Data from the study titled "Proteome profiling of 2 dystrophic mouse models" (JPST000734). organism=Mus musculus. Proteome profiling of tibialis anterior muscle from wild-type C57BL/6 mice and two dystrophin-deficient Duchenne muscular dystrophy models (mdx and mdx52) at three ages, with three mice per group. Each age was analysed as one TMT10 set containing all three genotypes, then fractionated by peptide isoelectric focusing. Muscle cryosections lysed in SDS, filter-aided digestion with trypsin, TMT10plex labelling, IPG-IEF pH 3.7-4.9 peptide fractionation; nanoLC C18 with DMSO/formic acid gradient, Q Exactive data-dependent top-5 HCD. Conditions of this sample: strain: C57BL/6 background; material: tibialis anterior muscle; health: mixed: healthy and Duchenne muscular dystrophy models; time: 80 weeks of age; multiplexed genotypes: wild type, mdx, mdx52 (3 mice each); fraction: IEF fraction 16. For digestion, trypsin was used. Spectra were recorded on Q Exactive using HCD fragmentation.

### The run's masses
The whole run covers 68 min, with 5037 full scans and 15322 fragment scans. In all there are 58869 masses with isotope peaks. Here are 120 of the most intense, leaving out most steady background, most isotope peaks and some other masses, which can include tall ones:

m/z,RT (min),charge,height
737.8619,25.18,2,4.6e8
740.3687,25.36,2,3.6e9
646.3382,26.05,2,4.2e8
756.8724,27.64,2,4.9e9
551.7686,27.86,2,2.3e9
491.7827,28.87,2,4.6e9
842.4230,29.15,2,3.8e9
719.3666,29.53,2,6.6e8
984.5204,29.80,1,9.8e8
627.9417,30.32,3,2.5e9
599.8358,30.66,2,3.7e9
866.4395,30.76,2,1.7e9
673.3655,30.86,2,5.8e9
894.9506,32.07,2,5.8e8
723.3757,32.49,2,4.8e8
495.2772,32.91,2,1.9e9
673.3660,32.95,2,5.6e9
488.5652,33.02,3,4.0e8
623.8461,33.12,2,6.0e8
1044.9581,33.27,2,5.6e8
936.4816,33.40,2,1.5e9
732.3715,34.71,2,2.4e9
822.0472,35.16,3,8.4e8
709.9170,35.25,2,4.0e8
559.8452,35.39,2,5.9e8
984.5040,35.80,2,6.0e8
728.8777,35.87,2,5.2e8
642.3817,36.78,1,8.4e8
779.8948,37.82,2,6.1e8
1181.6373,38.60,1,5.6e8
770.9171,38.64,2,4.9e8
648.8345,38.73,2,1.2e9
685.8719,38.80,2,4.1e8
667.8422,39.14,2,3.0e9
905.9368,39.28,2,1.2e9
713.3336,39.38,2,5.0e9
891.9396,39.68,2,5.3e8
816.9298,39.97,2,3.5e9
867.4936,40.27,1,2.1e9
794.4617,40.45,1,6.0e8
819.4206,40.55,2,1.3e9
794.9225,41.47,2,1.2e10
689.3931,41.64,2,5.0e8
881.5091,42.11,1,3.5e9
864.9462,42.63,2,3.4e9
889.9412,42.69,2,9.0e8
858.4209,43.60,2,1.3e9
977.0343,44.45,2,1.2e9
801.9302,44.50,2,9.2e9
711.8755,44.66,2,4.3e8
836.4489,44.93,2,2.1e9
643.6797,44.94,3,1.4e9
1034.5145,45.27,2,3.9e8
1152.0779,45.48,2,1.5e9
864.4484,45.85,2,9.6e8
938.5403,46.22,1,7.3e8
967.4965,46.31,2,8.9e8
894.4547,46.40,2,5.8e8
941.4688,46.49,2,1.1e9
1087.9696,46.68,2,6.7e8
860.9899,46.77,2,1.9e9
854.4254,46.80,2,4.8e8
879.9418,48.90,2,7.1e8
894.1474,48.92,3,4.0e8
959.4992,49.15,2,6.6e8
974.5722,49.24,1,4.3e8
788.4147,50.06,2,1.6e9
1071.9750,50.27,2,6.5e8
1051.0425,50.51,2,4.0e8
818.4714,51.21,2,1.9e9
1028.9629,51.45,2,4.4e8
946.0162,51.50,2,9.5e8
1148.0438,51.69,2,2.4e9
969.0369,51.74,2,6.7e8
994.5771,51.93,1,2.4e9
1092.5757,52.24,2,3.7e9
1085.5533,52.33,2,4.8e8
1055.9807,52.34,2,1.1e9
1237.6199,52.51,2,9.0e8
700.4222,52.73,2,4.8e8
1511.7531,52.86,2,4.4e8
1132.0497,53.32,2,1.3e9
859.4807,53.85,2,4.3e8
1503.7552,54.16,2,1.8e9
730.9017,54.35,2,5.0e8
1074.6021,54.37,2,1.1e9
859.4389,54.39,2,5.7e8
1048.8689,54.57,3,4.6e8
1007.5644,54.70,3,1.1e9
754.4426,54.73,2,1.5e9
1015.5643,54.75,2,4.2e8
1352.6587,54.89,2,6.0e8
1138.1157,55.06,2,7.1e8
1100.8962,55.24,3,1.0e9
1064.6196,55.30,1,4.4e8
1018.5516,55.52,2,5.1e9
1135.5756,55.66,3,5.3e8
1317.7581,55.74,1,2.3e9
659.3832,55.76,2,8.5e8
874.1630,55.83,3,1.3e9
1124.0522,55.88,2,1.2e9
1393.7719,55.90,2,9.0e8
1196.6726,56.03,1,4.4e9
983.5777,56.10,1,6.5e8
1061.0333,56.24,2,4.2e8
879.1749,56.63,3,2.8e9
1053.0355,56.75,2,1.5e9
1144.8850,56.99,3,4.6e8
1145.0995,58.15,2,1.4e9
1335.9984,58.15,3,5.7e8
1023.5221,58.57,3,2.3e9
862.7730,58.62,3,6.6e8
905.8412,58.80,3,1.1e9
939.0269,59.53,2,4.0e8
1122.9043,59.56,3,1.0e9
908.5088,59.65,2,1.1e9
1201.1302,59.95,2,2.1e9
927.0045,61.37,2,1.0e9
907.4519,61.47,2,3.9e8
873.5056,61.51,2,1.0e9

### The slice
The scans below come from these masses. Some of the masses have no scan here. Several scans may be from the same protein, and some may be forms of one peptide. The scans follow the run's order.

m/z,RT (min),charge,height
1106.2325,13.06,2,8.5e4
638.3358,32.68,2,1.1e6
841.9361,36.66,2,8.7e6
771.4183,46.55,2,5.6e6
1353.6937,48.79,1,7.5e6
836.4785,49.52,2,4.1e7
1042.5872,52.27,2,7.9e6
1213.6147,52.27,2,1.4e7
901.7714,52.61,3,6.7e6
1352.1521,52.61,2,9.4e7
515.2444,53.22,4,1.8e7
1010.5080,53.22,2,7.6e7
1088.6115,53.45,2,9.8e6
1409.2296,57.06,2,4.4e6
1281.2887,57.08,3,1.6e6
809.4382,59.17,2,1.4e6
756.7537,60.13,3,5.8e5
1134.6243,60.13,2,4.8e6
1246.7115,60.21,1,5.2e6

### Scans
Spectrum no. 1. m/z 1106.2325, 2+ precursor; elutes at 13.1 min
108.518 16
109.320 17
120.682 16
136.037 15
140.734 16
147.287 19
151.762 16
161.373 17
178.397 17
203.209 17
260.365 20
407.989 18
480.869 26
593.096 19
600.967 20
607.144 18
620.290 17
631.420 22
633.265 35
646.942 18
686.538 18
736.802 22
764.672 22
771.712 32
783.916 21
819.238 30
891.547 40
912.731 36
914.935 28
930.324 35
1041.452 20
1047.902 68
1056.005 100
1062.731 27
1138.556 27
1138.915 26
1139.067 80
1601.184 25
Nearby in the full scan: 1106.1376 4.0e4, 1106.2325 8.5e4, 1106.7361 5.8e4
Ranked matches: unidentified

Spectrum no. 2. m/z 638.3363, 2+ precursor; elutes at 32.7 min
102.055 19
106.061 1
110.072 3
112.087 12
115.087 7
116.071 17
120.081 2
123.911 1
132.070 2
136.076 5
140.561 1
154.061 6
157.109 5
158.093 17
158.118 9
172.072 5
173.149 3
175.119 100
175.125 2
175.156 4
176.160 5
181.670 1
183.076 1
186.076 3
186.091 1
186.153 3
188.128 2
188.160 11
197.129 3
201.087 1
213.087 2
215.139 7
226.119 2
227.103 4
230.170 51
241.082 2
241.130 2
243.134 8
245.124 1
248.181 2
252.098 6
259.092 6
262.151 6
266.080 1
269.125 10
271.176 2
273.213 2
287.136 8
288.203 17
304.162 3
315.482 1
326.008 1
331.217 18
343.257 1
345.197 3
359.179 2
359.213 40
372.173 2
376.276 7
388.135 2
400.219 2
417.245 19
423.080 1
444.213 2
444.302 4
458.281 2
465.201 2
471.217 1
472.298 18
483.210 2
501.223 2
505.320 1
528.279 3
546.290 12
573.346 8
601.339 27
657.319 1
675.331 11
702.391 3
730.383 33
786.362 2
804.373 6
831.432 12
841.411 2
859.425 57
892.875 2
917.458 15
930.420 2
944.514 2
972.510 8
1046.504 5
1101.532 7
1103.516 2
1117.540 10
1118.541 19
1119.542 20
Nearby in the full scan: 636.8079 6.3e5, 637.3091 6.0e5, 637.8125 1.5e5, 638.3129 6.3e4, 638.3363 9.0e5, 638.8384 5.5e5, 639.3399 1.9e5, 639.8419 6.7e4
Ranked matches:
- [TMT6plex]-ELEEEIER (confidence 99%)
From: Periplakin (Ppl, Q9R269)
Fragment assignments: 175.119 (y1); 304.162 (y2); 417.245 (y3); 546.290 (y4); 675.331 (y5); 804.373 (y6); 917.458 (y7); 359.213 (b1); 472.298 (b2); 601.339 (b3); 730.383 (b4); 859.425 (b5); 972.510 (b6); 157.109 (y1-H2O); 158.093 (y1-NH3); 287.136 (y2-NH3); 400.219 (y3-NH3); 528.279 (y4-H2O); 657.319 (y5-H2O); 786.362 (y6-H2O); 841.411 (b5-H2O); 331.217 (a1); 444.302 (a2); 573.346 (a3); 702.391 (a4); 831.432 (a5); 944.514 (a6); 215.139 (internal LE-CO); 241.082 (internal EE-H2O); 243.134 (internal LE); 259.092 (internal EE); 388.135 (internal EEE); 501.223 (internal LEEE); 102.055 (E immonium); 112.087 (R-NH3 immonium); 230.170 (tag ion)

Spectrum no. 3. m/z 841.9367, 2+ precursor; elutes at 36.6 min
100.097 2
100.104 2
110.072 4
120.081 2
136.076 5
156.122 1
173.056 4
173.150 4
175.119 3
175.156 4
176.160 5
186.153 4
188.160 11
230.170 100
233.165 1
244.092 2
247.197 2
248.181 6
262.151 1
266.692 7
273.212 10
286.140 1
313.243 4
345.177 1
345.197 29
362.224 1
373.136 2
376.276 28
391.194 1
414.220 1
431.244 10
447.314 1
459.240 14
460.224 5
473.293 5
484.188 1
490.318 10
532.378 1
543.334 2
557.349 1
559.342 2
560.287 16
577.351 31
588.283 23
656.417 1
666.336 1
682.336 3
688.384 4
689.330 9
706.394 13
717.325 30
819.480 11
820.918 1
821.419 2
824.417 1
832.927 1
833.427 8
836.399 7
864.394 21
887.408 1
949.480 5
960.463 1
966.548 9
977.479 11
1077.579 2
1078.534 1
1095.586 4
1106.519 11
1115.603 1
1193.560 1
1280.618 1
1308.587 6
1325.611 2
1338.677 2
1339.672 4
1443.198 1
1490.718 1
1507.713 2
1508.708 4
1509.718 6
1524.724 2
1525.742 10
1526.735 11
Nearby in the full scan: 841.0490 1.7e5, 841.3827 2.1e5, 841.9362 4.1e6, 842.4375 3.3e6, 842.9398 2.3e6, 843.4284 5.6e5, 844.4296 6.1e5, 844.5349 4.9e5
Ranked matches:
- [TMT6plex]-DNEEFLESNK[TMT6plex] (confidence 99%)
From: Ceruloplasmin (Cp, Q61147)
Fragment assignments: 376.276 (y1); 490.318 (y2); 577.351 (y3); 706.394 (y4); 819.480 (y5); 966.548 (y6); 1095.586 (y7); 1338.677 (y9); 345.197 (b1); 459.240 (b2); 588.283 (b3); 717.325 (b4); 864.394 (b5); 977.479 (b6); 1106.519 (b7); 1193.560 (b8); 473.293 (y2-NH3); 559.342 (y3-H2O); 688.384 (y4-H2O); 1077.579 (y7-H2O); 431.244 (a2); 560.287 (a3); 689.330 (a4); 836.399 (a5); 949.480 (a6); 832.927 (p-H2O 2+); 833.427 (p-NH3 2+); 244.092 (internal NE); 373.136 (internal NEE); 120.081 (F immonium); 230.170 (tag ion)

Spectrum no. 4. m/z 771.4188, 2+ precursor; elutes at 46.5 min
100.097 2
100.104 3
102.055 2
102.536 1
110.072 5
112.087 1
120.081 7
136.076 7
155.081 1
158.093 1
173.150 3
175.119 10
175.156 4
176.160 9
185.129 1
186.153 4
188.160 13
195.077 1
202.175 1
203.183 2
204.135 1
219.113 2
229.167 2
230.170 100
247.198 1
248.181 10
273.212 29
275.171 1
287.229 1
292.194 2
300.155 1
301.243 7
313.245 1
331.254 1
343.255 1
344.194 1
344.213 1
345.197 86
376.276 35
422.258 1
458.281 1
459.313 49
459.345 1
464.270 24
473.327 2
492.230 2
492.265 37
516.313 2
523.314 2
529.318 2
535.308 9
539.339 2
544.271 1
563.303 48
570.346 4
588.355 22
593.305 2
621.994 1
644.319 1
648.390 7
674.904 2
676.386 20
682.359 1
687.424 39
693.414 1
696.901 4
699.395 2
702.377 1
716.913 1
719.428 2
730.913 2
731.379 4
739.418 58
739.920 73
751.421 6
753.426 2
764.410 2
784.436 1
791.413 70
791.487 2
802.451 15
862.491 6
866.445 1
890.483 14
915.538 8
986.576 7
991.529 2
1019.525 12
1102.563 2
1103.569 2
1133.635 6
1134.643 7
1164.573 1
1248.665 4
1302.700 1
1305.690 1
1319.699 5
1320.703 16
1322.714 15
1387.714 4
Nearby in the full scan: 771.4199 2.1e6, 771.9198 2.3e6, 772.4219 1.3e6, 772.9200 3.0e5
Ranked matches:
- [TMT6plex]-DFALDVEM[Oxidation]K[TMT6plex] (confidence 99%)
From: Fibulin-2 (Fbln2, P37889)
Fragment assignments: 376.276 (y1); 523.314 (y2); 751.421 (y4); 866.445 (y5); 345.197 (b1); 492.265 (b2); 563.303 (b3); 676.386 (b4); 791.413 (b5); 890.483 (b6); 1019.525 (b7); 459.313 (y2-CH4SO); 588.355 (y3-CH4SO); 687.424 (y4-CH4SO); 802.451 (y5-CH4SO); 915.538 (y6-CH4SO); 986.576 (y7-CH4SO); 1133.635 (y8-CH4SO); 1102.563 (b8-CH4SO); 464.270 (a2); 535.308 (a3); 648.390 (a4); 862.491 (a6); 991.529 (a7); 739.418 (p-CH4SO 2+); 300.155 (internal ALD); 102.055 (E immonium); 120.081 (F immonium); 230.170 (tag ion); 739.920 (p-CH4SO 2+ isotope); 1103.569 (b8-CH4SO isotope); 1134.643 (y8-CH4SO isotope)

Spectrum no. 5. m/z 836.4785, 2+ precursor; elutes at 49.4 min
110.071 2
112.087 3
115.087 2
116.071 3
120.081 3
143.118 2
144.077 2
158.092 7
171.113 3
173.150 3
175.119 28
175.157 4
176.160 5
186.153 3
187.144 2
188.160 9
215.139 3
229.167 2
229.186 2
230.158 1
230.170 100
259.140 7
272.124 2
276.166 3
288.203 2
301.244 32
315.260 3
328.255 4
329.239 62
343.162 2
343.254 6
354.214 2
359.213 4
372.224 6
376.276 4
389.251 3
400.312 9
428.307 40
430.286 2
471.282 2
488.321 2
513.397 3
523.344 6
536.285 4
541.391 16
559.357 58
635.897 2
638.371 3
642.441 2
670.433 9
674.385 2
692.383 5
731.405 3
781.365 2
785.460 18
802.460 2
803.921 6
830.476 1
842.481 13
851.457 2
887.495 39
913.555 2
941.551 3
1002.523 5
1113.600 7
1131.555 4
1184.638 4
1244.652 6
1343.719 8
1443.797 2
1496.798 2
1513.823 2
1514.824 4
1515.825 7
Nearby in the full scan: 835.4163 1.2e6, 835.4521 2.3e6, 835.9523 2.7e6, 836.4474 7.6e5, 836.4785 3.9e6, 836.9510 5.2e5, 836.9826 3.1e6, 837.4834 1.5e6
Ranked matches:
- [TMT6plex]-VVIEDGVGDAVLTR (confidence 99%)
From: Complement C3 (C3, P01027)
Fragment assignments: 175.119 (y1); 276.166 (y2); 389.251 (y3); 488.321 (y4); 559.357 (y5); 674.385 (y6); 731.405 (y7); 830.476 (y8); 887.495 (y9); 1002.523 (y10); 1131.555 (y11); 1244.652 (y12); 1343.719 (y13); 329.239 (b1); 428.307 (b2); 541.391 (b3); 670.433 (b4); 785.460 (b5); 842.481 (b6); 941.551 (b7); 1113.600 (b9); 1184.638 (b10); 158.092 (y1-NH3); 259.140 (y2-NH3); 372.224 (y3-NH3); 301.244 (a1); 400.312 (a2); 513.397 (a3); 642.441 (a4); 913.555 (a7); 143.118 (internal AV-CO); 171.113 (internal AV); 187.144 (internal LT-CO); 215.139 (internal LT); 272.124 (internal DGV); 343.162 (internal VGDA); 112.087 (R-NH3 immonium); 230.170 (tag ion)

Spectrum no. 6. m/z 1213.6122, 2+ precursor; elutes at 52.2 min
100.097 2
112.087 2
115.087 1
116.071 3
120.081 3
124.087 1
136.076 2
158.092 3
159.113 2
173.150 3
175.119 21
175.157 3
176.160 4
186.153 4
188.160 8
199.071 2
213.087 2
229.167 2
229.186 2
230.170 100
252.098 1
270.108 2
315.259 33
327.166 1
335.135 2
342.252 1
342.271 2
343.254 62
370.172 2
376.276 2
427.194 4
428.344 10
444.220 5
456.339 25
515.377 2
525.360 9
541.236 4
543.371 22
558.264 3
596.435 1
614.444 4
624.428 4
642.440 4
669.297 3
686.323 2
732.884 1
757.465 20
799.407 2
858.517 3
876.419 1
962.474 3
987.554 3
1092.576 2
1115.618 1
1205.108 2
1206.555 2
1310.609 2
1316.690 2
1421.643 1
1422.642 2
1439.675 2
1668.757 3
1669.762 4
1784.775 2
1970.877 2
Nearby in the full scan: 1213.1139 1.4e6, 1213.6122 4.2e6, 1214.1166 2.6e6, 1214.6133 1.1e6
Ranked matches:
- [TMT6plex]-LISVDTEQSNFYLQNGPDR isolated at M+1 (confidence 65%)
- [TMT6plex]-LISVDTEQ[Deamidated]SNFYLQNGPDR (confidence 5%)
- [TMT6plex]-LISVDTEQSN[Deamidated]FYLQNGPDR (confidence 5%)
- something unlisted (confidence 25%)
From: Ceruloplasmin (Cp, Q61147), if the peptide is right
Fragment assignments, assuming the first: 175.119 (y1); 444.220 (y4); 558.264 (y5); 686.323 (y6); 799.407 (y7); 962.474 (y8); 1310.609 (y11); 1668.757 (y14); 343.254 (b1); 456.339 (b2); 543.371 (b3); 642.440 (b4); 757.465 (b5); 858.517 (b6); 987.554 (b7); 1115.618 (b8); 1316.690 (b10); 158.092 (y1-NH3); 370.172 (y3-NH3); 427.194 (y4-NH3); 541.236 (y5-NH3); 669.297 (y6-NH3); 1206.555 (y10-NH3); 1421.643 (y12-NH3); 525.360 (b3-H2O); 624.428 (b4-H2O); 315.259 (a1); 428.344 (a2); 515.377 (a3); 614.444 (a4); 213.087 (internal PD); 270.108 (internal GPD); 112.087 (R-NH3 immonium); 120.081 (F immonium); 136.076 (Y immonium); 230.170 (tag ion); 1422.642 (y12-NH3 isotope); 1669.762 (y14 isotope)

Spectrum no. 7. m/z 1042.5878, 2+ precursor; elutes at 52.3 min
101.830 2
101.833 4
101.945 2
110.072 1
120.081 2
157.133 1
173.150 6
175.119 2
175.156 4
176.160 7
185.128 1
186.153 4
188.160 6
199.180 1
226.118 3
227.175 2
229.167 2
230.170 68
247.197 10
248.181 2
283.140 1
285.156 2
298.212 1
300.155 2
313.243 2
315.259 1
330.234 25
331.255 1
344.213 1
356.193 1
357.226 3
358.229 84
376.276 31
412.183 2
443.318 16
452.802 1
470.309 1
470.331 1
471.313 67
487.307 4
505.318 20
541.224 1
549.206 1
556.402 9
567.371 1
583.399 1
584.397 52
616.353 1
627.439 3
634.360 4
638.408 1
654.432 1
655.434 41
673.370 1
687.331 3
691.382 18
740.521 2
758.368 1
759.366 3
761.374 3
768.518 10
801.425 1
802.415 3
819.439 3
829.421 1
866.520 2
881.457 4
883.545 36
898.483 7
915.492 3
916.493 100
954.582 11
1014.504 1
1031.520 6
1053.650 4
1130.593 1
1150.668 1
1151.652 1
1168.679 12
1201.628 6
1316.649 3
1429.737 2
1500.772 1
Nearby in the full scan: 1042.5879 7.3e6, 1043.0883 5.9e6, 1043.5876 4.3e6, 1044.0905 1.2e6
Ranked matches:
- [TMT6plex]-QLLALDAVDPQGEEK[TMT6plex] (confidence 99%)
From: BAG family molecular chaperone regulator 5 (Bag5, Q8CI32)
Fragment assignments: 376.276 (y1); 505.318 (y2); 634.360 (y3); 691.382 (y4); 819.439 (y5); 916.493 (y6); 1031.520 (y7); 1130.593 (y8); 1201.628 (y9); 1316.649 (y10); 1429.737 (y11); 1500.772 (y12); 358.229 (b1); 471.313 (b2); 584.397 (b3); 655.434 (b4); 768.518 (b5); 883.545 (b6); 954.582 (b7); 1053.650 (b8); 1168.679 (b9); 487.307 (y2-H2O); 616.353 (y3-H2O); 673.370 (y4-H2O); 801.425 (y5-H2O); 802.415 (y5-NH3); 898.483 (y6-H2O); 567.371 (b3-NH3); 638.408 (b4-NH3); 866.520 (b6-NH3); 1150.668 (b9-H2O); 1151.652 (b9-NH3); 330.234 (a1); 443.318 (a2); 556.402 (a3); 627.439 (a4); 740.521 (a5); 157.133 (internal LA-CO); 185.128 (internal LA); 199.180 (internal LL-CO); 226.118 (internal PQ); 227.175 (internal LL); 283.140 (internal PQG); 298.212 (internal LLA); 300.155 (internal ALD); 412.183 (internal PQGE); 541.224 (internal PQGEE); 230.170 (tag ion)

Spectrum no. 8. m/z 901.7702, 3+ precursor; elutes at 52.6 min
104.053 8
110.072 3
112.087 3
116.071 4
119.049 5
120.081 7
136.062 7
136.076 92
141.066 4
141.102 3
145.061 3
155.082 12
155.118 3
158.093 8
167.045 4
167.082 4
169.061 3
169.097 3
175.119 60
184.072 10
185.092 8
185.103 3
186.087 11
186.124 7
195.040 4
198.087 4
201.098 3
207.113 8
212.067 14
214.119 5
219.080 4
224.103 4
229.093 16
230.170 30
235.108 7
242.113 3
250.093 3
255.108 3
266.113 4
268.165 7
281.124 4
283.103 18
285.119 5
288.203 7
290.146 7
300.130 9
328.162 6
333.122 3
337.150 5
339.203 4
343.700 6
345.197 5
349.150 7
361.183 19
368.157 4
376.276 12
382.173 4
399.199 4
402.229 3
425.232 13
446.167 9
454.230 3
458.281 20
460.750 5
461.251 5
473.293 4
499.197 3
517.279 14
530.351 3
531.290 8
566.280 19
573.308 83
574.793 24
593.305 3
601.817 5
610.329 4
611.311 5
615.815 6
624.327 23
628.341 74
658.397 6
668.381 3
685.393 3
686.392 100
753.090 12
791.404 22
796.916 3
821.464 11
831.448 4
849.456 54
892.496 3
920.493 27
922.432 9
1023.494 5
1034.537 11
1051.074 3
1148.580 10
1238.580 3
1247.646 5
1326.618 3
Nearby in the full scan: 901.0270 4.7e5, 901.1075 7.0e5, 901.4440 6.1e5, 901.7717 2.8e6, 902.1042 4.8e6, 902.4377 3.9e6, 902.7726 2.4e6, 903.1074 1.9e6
Ranked matches:
- [TMT6plex]-K[Succinyl]DLYANNVMSGGTTMYPGIADR (confidence 90%)
From: Actin, alpha skeletal muscle (Acta1, P68134)
Fragment assignments: 175.119 (y1); 290.146 (y2); 361.183 (y3); 531.290 (y5); 628.341 (y6); 791.404 (y7); 1023.494 (y9); 1238.580 (y12); 458.281 (b1); 573.308 (b2); 686.392 (b3); 343.700 (b3 2+); 849.456 (b4); 425.232 (b4 2+); 920.493 (b5); 460.750 (b5 2+); 1034.537 (b6); 1148.580 (b7); 574.793 (b7 2+); 1247.646 (b8); 624.327 (b8 2+); 158.093 (y1-NH3); 610.329 (y6-H2O); 611.311 (y6-NH3); 668.381 (b3-H2O); 831.448 (b4-H2O); 566.280 (b7-NH3 2+); 615.815 (b8-NH3 2+); 658.397 (a3); 821.464 (a4); 892.496 (a5); 145.061 (internal SG); 155.082 (internal PG); 186.087 (internal AN); 186.124 (internal NV-CO); 201.098 (internal NN-CO); 207.113 (internal YA-CO); 214.119 (internal NV); 219.080 (internal MS); 229.093 (internal NN); 235.108 (internal YA); 268.165 (internal PGI); 300.130 (internal ANN); 328.162 (internal NNV); 333.122 (internal MSGG); 339.203 (internal PGIA); 349.150 (internal YAN); 399.199 (internal ANNV); 454.230 (internal PGIAD); 104.053 (M immonium); 112.087 (R-NH3 immonium); 136.076 (Y immonium); 230.170 (tag ion); 461.251 (b5 2+ isotope)

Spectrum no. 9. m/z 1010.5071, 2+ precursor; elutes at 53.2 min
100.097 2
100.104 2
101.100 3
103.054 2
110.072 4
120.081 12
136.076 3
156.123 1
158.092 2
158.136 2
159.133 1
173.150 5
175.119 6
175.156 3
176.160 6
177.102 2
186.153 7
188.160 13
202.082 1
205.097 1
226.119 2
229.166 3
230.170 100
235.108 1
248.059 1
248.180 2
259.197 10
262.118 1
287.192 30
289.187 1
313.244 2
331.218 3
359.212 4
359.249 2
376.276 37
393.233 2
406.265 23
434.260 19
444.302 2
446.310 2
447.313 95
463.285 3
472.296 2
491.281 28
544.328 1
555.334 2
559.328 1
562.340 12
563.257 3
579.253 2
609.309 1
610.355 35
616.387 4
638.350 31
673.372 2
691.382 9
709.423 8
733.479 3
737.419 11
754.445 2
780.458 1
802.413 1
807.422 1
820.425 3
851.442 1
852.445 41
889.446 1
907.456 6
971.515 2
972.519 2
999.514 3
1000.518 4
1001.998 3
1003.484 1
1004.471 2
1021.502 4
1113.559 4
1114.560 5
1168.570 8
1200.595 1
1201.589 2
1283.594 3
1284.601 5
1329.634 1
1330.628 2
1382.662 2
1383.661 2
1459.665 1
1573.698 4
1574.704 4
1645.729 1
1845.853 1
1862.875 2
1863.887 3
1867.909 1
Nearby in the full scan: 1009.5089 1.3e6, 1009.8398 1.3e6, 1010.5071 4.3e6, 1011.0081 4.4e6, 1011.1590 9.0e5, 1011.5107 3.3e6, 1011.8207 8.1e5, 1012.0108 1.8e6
Ranked matches:
- [TMT6plex]-GFGFVDFNSEEDAK[TMT6plex] (confidence 99%)
From: Nucleolin (Ncl, P09405)
Fragment assignments: 376.276 (y1); 447.313 (y2); 562.340 (y3); 691.382 (y4); 820.425 (y5); 907.456 (y6); 1021.502 (y7); 1168.570 (y8); 1283.594 (y9); 1382.662 (y10); 287.192 (b1); 434.260 (b2); 491.281 (b3); 638.350 (b4); 737.419 (b5); 852.445 (b6); 999.514 (b7); 1113.559 (b8); 1200.595 (b9); 1329.634 (b10); 1573.698 (b12); 359.249 (y1-NH3); 544.328 (y3-H2O); 673.372 (y4-H2O); 802.413 (y5-H2O); 889.446 (y6-H2O); 1003.484 (y7-H2O); 1004.471 (y7-NH3); 259.197 (a1); 406.265 (a2); 463.285 (a3); 610.355 (a4); 709.423 (a5); 971.515 (a7); 1001.998 (p-NH3 2+); 177.102 (internal FG-CO); 202.082 (internal NS); 205.097 (internal FG); 262.118 (internal FN); 120.081 (F immonium); 230.170 (tag ion); 972.519 (a7 isotope); 1000.518 (b7 isotope); 1114.560 (b8 isotope); 1201.589 (b9 isotope); 1284.601 (y9 isotope); 1330.628 (b10 isotope); 1383.661 (y10 isotope); 1574.704 (b12 isotope)

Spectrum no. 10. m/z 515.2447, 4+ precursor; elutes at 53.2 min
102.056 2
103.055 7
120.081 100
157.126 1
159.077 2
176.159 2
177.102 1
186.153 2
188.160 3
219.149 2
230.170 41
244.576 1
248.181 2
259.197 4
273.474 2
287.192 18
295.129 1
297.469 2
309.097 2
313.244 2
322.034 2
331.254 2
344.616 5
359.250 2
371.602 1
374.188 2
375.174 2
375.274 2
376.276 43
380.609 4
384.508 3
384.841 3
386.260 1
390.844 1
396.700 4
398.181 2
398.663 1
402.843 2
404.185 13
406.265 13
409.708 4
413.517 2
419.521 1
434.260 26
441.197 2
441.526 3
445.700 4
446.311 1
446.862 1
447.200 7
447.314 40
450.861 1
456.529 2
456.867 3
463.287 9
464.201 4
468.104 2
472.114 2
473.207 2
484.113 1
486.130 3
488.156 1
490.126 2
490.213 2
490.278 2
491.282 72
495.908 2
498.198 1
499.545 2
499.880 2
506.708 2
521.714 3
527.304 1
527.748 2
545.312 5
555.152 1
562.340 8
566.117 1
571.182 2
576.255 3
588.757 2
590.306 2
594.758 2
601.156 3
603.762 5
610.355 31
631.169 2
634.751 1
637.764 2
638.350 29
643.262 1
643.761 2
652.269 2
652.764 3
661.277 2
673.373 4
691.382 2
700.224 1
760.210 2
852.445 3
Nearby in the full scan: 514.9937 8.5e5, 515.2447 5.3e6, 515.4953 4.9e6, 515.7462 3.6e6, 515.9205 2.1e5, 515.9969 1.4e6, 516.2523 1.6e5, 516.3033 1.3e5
Relative to scan 9, the neutral mass is about 37.95 Da heavier. The peaks in common include that scan's b2, b3, b4, b6, y1, y2, y3 and y4.
Ranked matches:
- [TMT6plex]-GFGFVDFNSEEDAK[TMT6plex] plus a calcium ion in place of two protons (+37.947 Da), site not determined (confidence 90%)
From: Nucleolin (Ncl, P09405)
Fragment assignments: 376.276 (y1); 447.314 (y2); 562.340 (y3); 691.382 (y4); 473.207 (y6 2+); 603.762 (y8 2+); 661.277 (y9 2+); 287.192 (b1); 434.260 (b2); 491.282 (b3); 638.350 (b4); 852.445 (b6); 359.250 (y1-NH3); 545.312 (y3-NH3); 673.373 (y4-H2O); 464.201 (y6-H2O 2+); 521.714 (y7-NH3 2+); 594.758 (y8-H2O 2+); 652.269 (y9-H2O 2+); 652.764 (y9-NH3 2+); 259.197 (a1); 406.265 (a2); 463.287 (a3); 610.355 (a4); 102.056 (E immonium); 120.081 (F immonium); 230.170 (tag ion)

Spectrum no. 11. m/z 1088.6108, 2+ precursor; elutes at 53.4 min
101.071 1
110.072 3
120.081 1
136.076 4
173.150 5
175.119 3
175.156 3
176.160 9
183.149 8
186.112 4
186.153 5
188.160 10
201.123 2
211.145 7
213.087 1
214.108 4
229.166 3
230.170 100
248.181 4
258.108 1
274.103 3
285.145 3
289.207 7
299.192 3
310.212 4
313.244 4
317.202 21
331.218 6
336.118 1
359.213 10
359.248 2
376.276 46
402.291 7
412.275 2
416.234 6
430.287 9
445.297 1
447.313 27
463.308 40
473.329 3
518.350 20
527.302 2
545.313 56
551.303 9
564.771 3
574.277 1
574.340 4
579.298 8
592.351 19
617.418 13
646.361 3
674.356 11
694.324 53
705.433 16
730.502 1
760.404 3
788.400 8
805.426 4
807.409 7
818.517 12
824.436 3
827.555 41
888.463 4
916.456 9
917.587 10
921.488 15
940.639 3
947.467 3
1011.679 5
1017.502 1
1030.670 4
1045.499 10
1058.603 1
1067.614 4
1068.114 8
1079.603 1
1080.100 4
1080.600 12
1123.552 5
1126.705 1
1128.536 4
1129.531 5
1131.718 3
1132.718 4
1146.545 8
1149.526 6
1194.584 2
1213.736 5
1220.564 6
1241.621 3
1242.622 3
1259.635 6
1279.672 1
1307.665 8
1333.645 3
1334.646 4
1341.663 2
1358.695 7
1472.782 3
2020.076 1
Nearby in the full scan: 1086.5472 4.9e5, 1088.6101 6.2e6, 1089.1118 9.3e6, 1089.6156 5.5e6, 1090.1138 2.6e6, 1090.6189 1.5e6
Ranked matches:
- [TMT6plex]-SLDENQETIVLLESK[TMT6plex] (confidence 99%)
From: Nestin (Nes, Q6P5H2)
Fragment assignments: 376.276 (y1); 463.308 (y2); 592.351 (y3); 705.433 (y4); 818.517 (y5); 917.587 (y6); 1030.670 (y7); 1131.718 (y8); 317.202 (b1); 430.287 (b2); 545.313 (b3); 674.356 (b4); 788.400 (b5); 916.456 (b6); 1045.499 (b7); 1146.545 (b8); 1259.635 (b9); 1358.695 (b10); 359.248 (y1-NH3); 445.297 (y2-H2O); 574.340 (y3-H2O); 412.275 (b2-H2O); 527.302 (b3-H2O); 1128.536 (b8-H2O); 1129.531 (b8-NH3); 1241.621 (b9-H2O); 1341.663 (b10-NH3); 289.207 (a1); 402.291 (a2); 646.361 (a4); 760.404 (a5); 888.463 (a6); 1017.502 (a7); 1079.603 (p-H2O 2+); 1080.100 (p-NH3 2+); 101.071 (Q immonium); 230.170 (tag ion); 1132.718 (y8 isotope); 1242.622 (b9-H2O isotope)

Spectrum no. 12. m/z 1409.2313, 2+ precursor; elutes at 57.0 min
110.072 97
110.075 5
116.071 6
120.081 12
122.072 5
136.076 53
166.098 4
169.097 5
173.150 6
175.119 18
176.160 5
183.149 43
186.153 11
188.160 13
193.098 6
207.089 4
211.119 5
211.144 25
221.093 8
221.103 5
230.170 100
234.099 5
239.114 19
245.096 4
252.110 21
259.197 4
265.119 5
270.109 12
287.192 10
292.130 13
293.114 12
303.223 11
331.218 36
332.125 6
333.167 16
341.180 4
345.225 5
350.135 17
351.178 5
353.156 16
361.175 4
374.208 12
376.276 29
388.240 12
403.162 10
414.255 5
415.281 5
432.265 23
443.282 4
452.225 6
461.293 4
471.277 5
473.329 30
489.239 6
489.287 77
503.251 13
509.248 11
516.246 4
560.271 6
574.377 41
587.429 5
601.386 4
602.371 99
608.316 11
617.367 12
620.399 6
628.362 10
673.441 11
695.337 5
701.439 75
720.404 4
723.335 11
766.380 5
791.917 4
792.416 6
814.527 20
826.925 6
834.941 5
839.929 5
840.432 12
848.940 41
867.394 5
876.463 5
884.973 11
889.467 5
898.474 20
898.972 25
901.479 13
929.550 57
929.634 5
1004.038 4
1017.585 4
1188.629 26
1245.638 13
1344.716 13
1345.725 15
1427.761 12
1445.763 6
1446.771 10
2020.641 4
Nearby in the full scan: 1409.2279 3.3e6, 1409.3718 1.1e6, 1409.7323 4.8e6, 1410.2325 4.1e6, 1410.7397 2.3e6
Ranked matches:
- [TMT6plex]-TTGIVLDSGDGVTHNVPIYEGYALP (confidence 99%)
From: Actin, alpha skeletal muscle (Acta1, P68134) (or a close relative)
Fragment assignments: 116.071 (y1); 331.218 (b1); 432.265 (b2); 489.287 (b3); 602.371 (b4); 701.439 (b5); 814.527 (b6); 929.550 (b7); 1188.629 (b10); 1344.716 (b12); 1445.763 (b13); 791.917 (b14 2+); 848.940 (b15 2+); 898.474 (b16 2+); 211.144 (y2-H2O); 414.255 (b2-H2O); 471.277 (b3-H2O); 1427.761 (b13-H2O); 839.929 (b15-H2O 2+); 840.432 (b15-NH3 2+); 889.467 (b16-H2O 2+); 303.223 (a1); 461.293 (a3); 574.377 (a4); 673.441 (a5); 193.098 (internal GY-CO); 211.119 (internal TH-CO); 221.093 (internal GY); 221.103 (internal TH-H2O); 239.114 (internal TH); 252.110 (internal HN); 265.119 (internal YE-CO); 292.130 (internal GYA); 293.114 (internal YE); 332.125 (internal YEG-H2O); 350.135 (internal YEG); 351.178 (internal HNV); 353.156 (internal THN); 374.208 (internal PIY); 452.225 (internal VTHN); 503.251 (internal PIYE); 560.271 (internal PIYEG); 723.335 (internal PIYEGY); 110.072 (H immonium); 136.076 (Y immonium); 230.170 (tag ion); 792.416 (b14 2+ isotope); 898.972 (b16 2+ isotope); 1345.725 (b12 isotope); 1446.771 (b13 isotope)

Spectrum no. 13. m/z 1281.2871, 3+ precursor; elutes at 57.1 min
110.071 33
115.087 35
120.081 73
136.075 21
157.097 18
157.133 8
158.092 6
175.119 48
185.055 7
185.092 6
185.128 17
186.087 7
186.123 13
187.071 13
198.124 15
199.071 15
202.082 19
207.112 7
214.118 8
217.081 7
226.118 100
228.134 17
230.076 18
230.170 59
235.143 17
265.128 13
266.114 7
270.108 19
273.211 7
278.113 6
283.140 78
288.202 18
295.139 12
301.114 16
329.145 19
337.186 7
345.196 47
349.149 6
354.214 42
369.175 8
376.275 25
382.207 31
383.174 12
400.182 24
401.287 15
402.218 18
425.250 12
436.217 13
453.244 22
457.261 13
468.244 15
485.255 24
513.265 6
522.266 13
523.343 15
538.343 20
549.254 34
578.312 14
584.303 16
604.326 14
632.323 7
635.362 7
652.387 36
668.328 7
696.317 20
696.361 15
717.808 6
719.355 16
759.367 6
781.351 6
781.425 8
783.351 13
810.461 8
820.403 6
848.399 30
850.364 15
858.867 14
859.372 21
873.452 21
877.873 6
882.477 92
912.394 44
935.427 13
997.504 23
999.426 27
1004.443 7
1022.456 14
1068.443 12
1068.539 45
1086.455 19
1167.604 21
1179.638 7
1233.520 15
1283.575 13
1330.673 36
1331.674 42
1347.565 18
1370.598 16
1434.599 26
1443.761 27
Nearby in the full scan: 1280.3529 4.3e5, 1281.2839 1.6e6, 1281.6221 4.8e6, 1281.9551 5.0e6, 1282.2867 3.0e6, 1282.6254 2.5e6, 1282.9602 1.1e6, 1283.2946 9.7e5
Ranked matches:
- [TMT6plex]-DGM[Oxidation]FSESSFNSPQGVAIADNVIYVADTENHLIR (confidence 99%)
From: NHL repeat-containing protein 2 (Nhlrc2, Q8BZW8)
Fragment assignments: 175.119 (y1); 288.202 (y2); 401.287 (y3); 538.343 (y4); 652.387 (y5); 781.425 (y6); 882.477 (y7); 997.504 (y8); 1068.539 (y9); 1167.604 (y10); 584.303 (y10 2+); 1330.673 (y11); 1443.761 (y12); 345.196 (b1); 402.218 (b2); 549.254 (b3); 696.317 (b4); 783.351 (b5); 912.394 (b6); 999.426 (b7); 1086.455 (b8); 1233.520 (b9); 1347.565 (b10); 1434.599 (b11); 158.092 (y1-NH3); 635.362 (y5-NH3); 382.207 (y6-H2O 2+); 485.255 (b3-CH4SO); 632.323 (b4-CH4SO); 719.355 (b5-CH4SO); 848.399 (b6-CH4SO); 935.427 (b7-CH4SO); 1022.456 (b8-CH4SO); 1068.443 (b8-H2O); 1283.575 (b10-CH4SO); 1370.598 (b11-CH4SO); 668.328 (a4); 157.097 (internal GV); 157.133 (internal AI-CO); 185.092 (internal SP); 185.128 (internal AI); 186.087 (internal QG); 186.123 (internal NV-CO); 187.071 (internal AD); 198.124 (internal PQ-CO); 199.071 (internal SE-H2O); 202.082 (internal NS); 214.118 (internal NV); 217.081 (internal SE); 226.118 (internal PQ); 228.134 (internal GVA); 230.076 (internal DN); 283.140 (internal PQG); 301.114 (internal ADN); 329.145 (internal DNV); 349.149 (internal SFN); 400.182 (internal ADNV); 453.244 (internal PQGVA); 110.071 (H immonium); 120.081 (F immonium); 136.075 (Y immonium); 230.170 (tag ion); 1331.674 (y11 isotope)

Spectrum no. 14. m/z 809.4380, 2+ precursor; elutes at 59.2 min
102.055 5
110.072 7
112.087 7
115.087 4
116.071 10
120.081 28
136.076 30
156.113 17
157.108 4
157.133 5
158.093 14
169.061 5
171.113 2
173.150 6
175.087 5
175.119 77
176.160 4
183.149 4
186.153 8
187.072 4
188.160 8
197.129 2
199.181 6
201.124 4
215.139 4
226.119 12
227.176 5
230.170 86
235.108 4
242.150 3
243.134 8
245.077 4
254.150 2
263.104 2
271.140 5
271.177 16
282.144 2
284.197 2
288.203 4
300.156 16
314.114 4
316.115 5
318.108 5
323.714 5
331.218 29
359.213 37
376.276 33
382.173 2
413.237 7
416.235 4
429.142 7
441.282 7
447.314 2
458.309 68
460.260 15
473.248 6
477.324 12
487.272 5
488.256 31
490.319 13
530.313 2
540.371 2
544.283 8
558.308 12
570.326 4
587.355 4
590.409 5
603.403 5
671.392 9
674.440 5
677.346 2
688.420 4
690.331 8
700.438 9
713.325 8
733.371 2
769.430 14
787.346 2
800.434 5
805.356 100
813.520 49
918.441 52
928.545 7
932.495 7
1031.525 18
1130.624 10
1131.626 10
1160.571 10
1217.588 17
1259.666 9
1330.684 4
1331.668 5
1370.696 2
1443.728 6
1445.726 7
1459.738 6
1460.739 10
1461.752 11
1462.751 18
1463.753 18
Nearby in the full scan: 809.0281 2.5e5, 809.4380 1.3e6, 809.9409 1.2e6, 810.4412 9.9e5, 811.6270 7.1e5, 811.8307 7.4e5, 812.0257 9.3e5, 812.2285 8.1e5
Ranked matches:
- [TMT6plex]-EEW[Oxidation]DIIEGLIR (confidence 90%)
From: 2,4-dienoyl-CoA reductase [(3E)-enoyl-CoA-producing], mitochondrial (Decr1, Q9CQ62)
Fragment assignments: 175.119 (y1); 288.203 (y2); 458.309 (y4); 587.355 (y5); 700.438 (y6); 813.520 (y7); 928.545 (y8); 1130.624 (y9); 1259.666 (y10); 359.213 (b1); 488.256 (b2); 690.331 (b3); 805.356 (b4); 918.441 (b5); 1031.525 (b6); 1160.571 (b7); 1217.588 (b8); 1330.684 (b9); 157.108 (y1-H2O); 158.093 (y1-NH3); 271.177 (y2-NH3); 441.282 (y4-NH3); 570.326 (y5-NH3); 787.346 (b4-H2O); 331.218 (a1); 460.260 (a2); 800.434 (p-H2O 2+); 169.061 (internal EG-H2O); 171.113 (internal GL); 187.072 (internal EG); 199.181 (internal II-CO); 215.139 (internal IE-CO); 227.176 (internal II); 243.134 (internal IE); 282.144 (internal IEG-H2O); 284.197 (internal GLI); 300.156 (internal IEG); 318.108 (internal W[Oxidation]D); 413.237 (internal IIEG); 102.055 (E immonium); 112.087 (R-NH3 immonium); 230.170 (tag ion); 1131.626 (y9 isotope)

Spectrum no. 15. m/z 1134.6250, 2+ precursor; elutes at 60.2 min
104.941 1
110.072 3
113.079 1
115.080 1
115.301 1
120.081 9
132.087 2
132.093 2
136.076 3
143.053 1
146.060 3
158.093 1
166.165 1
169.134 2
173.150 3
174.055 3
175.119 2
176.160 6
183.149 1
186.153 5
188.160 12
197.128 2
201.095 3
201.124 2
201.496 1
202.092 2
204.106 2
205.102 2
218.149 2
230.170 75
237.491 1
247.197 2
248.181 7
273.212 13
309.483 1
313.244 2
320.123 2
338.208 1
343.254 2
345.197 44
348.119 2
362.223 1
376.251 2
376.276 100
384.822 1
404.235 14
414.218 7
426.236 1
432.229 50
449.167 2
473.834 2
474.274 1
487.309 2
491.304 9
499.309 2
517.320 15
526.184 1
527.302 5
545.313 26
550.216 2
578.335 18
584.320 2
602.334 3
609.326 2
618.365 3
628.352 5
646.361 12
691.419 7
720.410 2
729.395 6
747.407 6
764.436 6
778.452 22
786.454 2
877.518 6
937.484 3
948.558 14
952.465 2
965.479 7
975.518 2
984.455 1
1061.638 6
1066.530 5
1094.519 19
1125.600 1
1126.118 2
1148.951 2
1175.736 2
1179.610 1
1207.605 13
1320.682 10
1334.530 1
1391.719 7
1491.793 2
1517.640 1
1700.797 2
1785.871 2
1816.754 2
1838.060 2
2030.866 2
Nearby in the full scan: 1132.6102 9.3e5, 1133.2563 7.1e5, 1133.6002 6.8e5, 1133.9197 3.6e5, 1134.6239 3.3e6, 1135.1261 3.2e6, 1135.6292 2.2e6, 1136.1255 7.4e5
Ranked matches:
- [TMT6plex]-DSITTW[Dioxidation]EILAVSLSDK[TMT6plex] (confidence 90%)
From: Complement C3 (C3, P01027)
Fragment assignments: 376.276 (y1); 491.304 (y2); 578.335 (y3); 691.419 (y4); 778.452 (y5); 877.518 (y6); 948.558 (y7); 1061.638 (y8); 345.197 (b1); 432.229 (b2); 545.313 (b3); 646.361 (b4); 747.407 (b5); 965.479 (b6); 1094.519 (b7); 1207.605 (b8); 1320.682 (b9); 1391.719 (b10); 474.274 (y2-NH3); 414.218 (b2-H2O); 527.302 (b3-H2O); 628.352 (b4-H2O); 729.395 (b5-H2O); 404.235 (a2); 517.320 (a3); 618.365 (a4); 937.484 (a6); 1066.530 (a7); 1179.610 (a8); 1126.118 (p-NH3 2+); 201.124 (internal SI); 320.123 (internal TW[Dioxidation]); 348.119 (internal W[Dioxidation]E); 449.167 (internal TW[Dioxidation]E); 550.216 (internal TTW[Dioxidation]E); 230.170 (tag ion)

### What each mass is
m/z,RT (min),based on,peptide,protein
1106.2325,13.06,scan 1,not assigned,-
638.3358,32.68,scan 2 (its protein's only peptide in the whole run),[TMT6plex]-ELEEEIER,Ppl (rests on one peptide)
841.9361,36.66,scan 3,[TMT6plex]-DNEEFLESNK[TMT6plex],Cp
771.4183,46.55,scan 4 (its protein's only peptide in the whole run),[TMT6plex]-DFALDVEM[Oxidation]K[TMT6plex],Fbln2 (rests on one peptide)
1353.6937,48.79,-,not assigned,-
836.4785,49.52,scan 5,[TMT6plex]-VVIEDGVGDAVLTR,C3
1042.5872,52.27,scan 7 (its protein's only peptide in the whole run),[TMT6plex]-QLLALDAVDPQGEEK[TMT6plex],Bag5 (rests on one peptide)
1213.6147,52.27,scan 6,[TMT6plex]-LISVDTEQSNFYLQNGPDR isolated at M+1 (uncertain),"Cp, if the peptide is right"
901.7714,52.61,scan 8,[TMT6plex]-K[Succinyl]DLYANNVMSGGTTMYPGIADR,Acta1
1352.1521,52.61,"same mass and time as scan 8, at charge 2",[TMT6plex]-K[Succinyl]DLYANNVMSGGTTMYPGIADR,Acta1
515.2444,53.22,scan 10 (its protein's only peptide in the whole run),"[TMT6plex]-GFGFVDFNSEEDAK[TMT6plex] and a calcium ion in place of two protons (+37.947 Da), position not fixed by the fragments",Ncl (rests on one peptide)
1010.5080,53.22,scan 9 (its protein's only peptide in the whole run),[TMT6plex]-GFGFVDFNSEEDAK[TMT6plex],Ncl (rests on one peptide)
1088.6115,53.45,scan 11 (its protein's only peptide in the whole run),[TMT6plex]-SLDENQETIVLLESK[TMT6plex],Nes (rests on one peptide)
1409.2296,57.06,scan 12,[TMT6plex]-TTGIVLDSGDGVTHNVPIYEGYALP,Acta1 (or a close relative)
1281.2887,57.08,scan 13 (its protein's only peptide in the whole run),[TMT6plex]-DGM[Oxidation]FSESSFNSPQGVAIADNVIYVADTENHLIR,Nhlrc2 (rests on one peptide)
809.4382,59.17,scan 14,[TMT6plex]-EEW[Oxidation]DIIEGLIR,Decr1
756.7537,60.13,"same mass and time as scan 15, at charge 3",[TMT6plex]-DSITTW[Dioxidation]EILAVSLSDK[TMT6plex],C3
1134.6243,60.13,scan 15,[TMT6plex]-DSITTW[Dioxidation]EILAVSLSDK[TMT6plex],C3
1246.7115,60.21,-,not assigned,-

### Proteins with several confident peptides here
- Scans 5 and 15: 2 peptides of Complement C3 (C3, P01027). These scans cover residues 292-305 and 797-812 of its 1663 residues.
- Scans 8 and 12: 2 peptides of Actin, alpha skeletal muscle (Acta1, P68134). These scans cover residues 150-174 and 293-314 of its 377 residues. 1 of the peptides could also come from a close relative.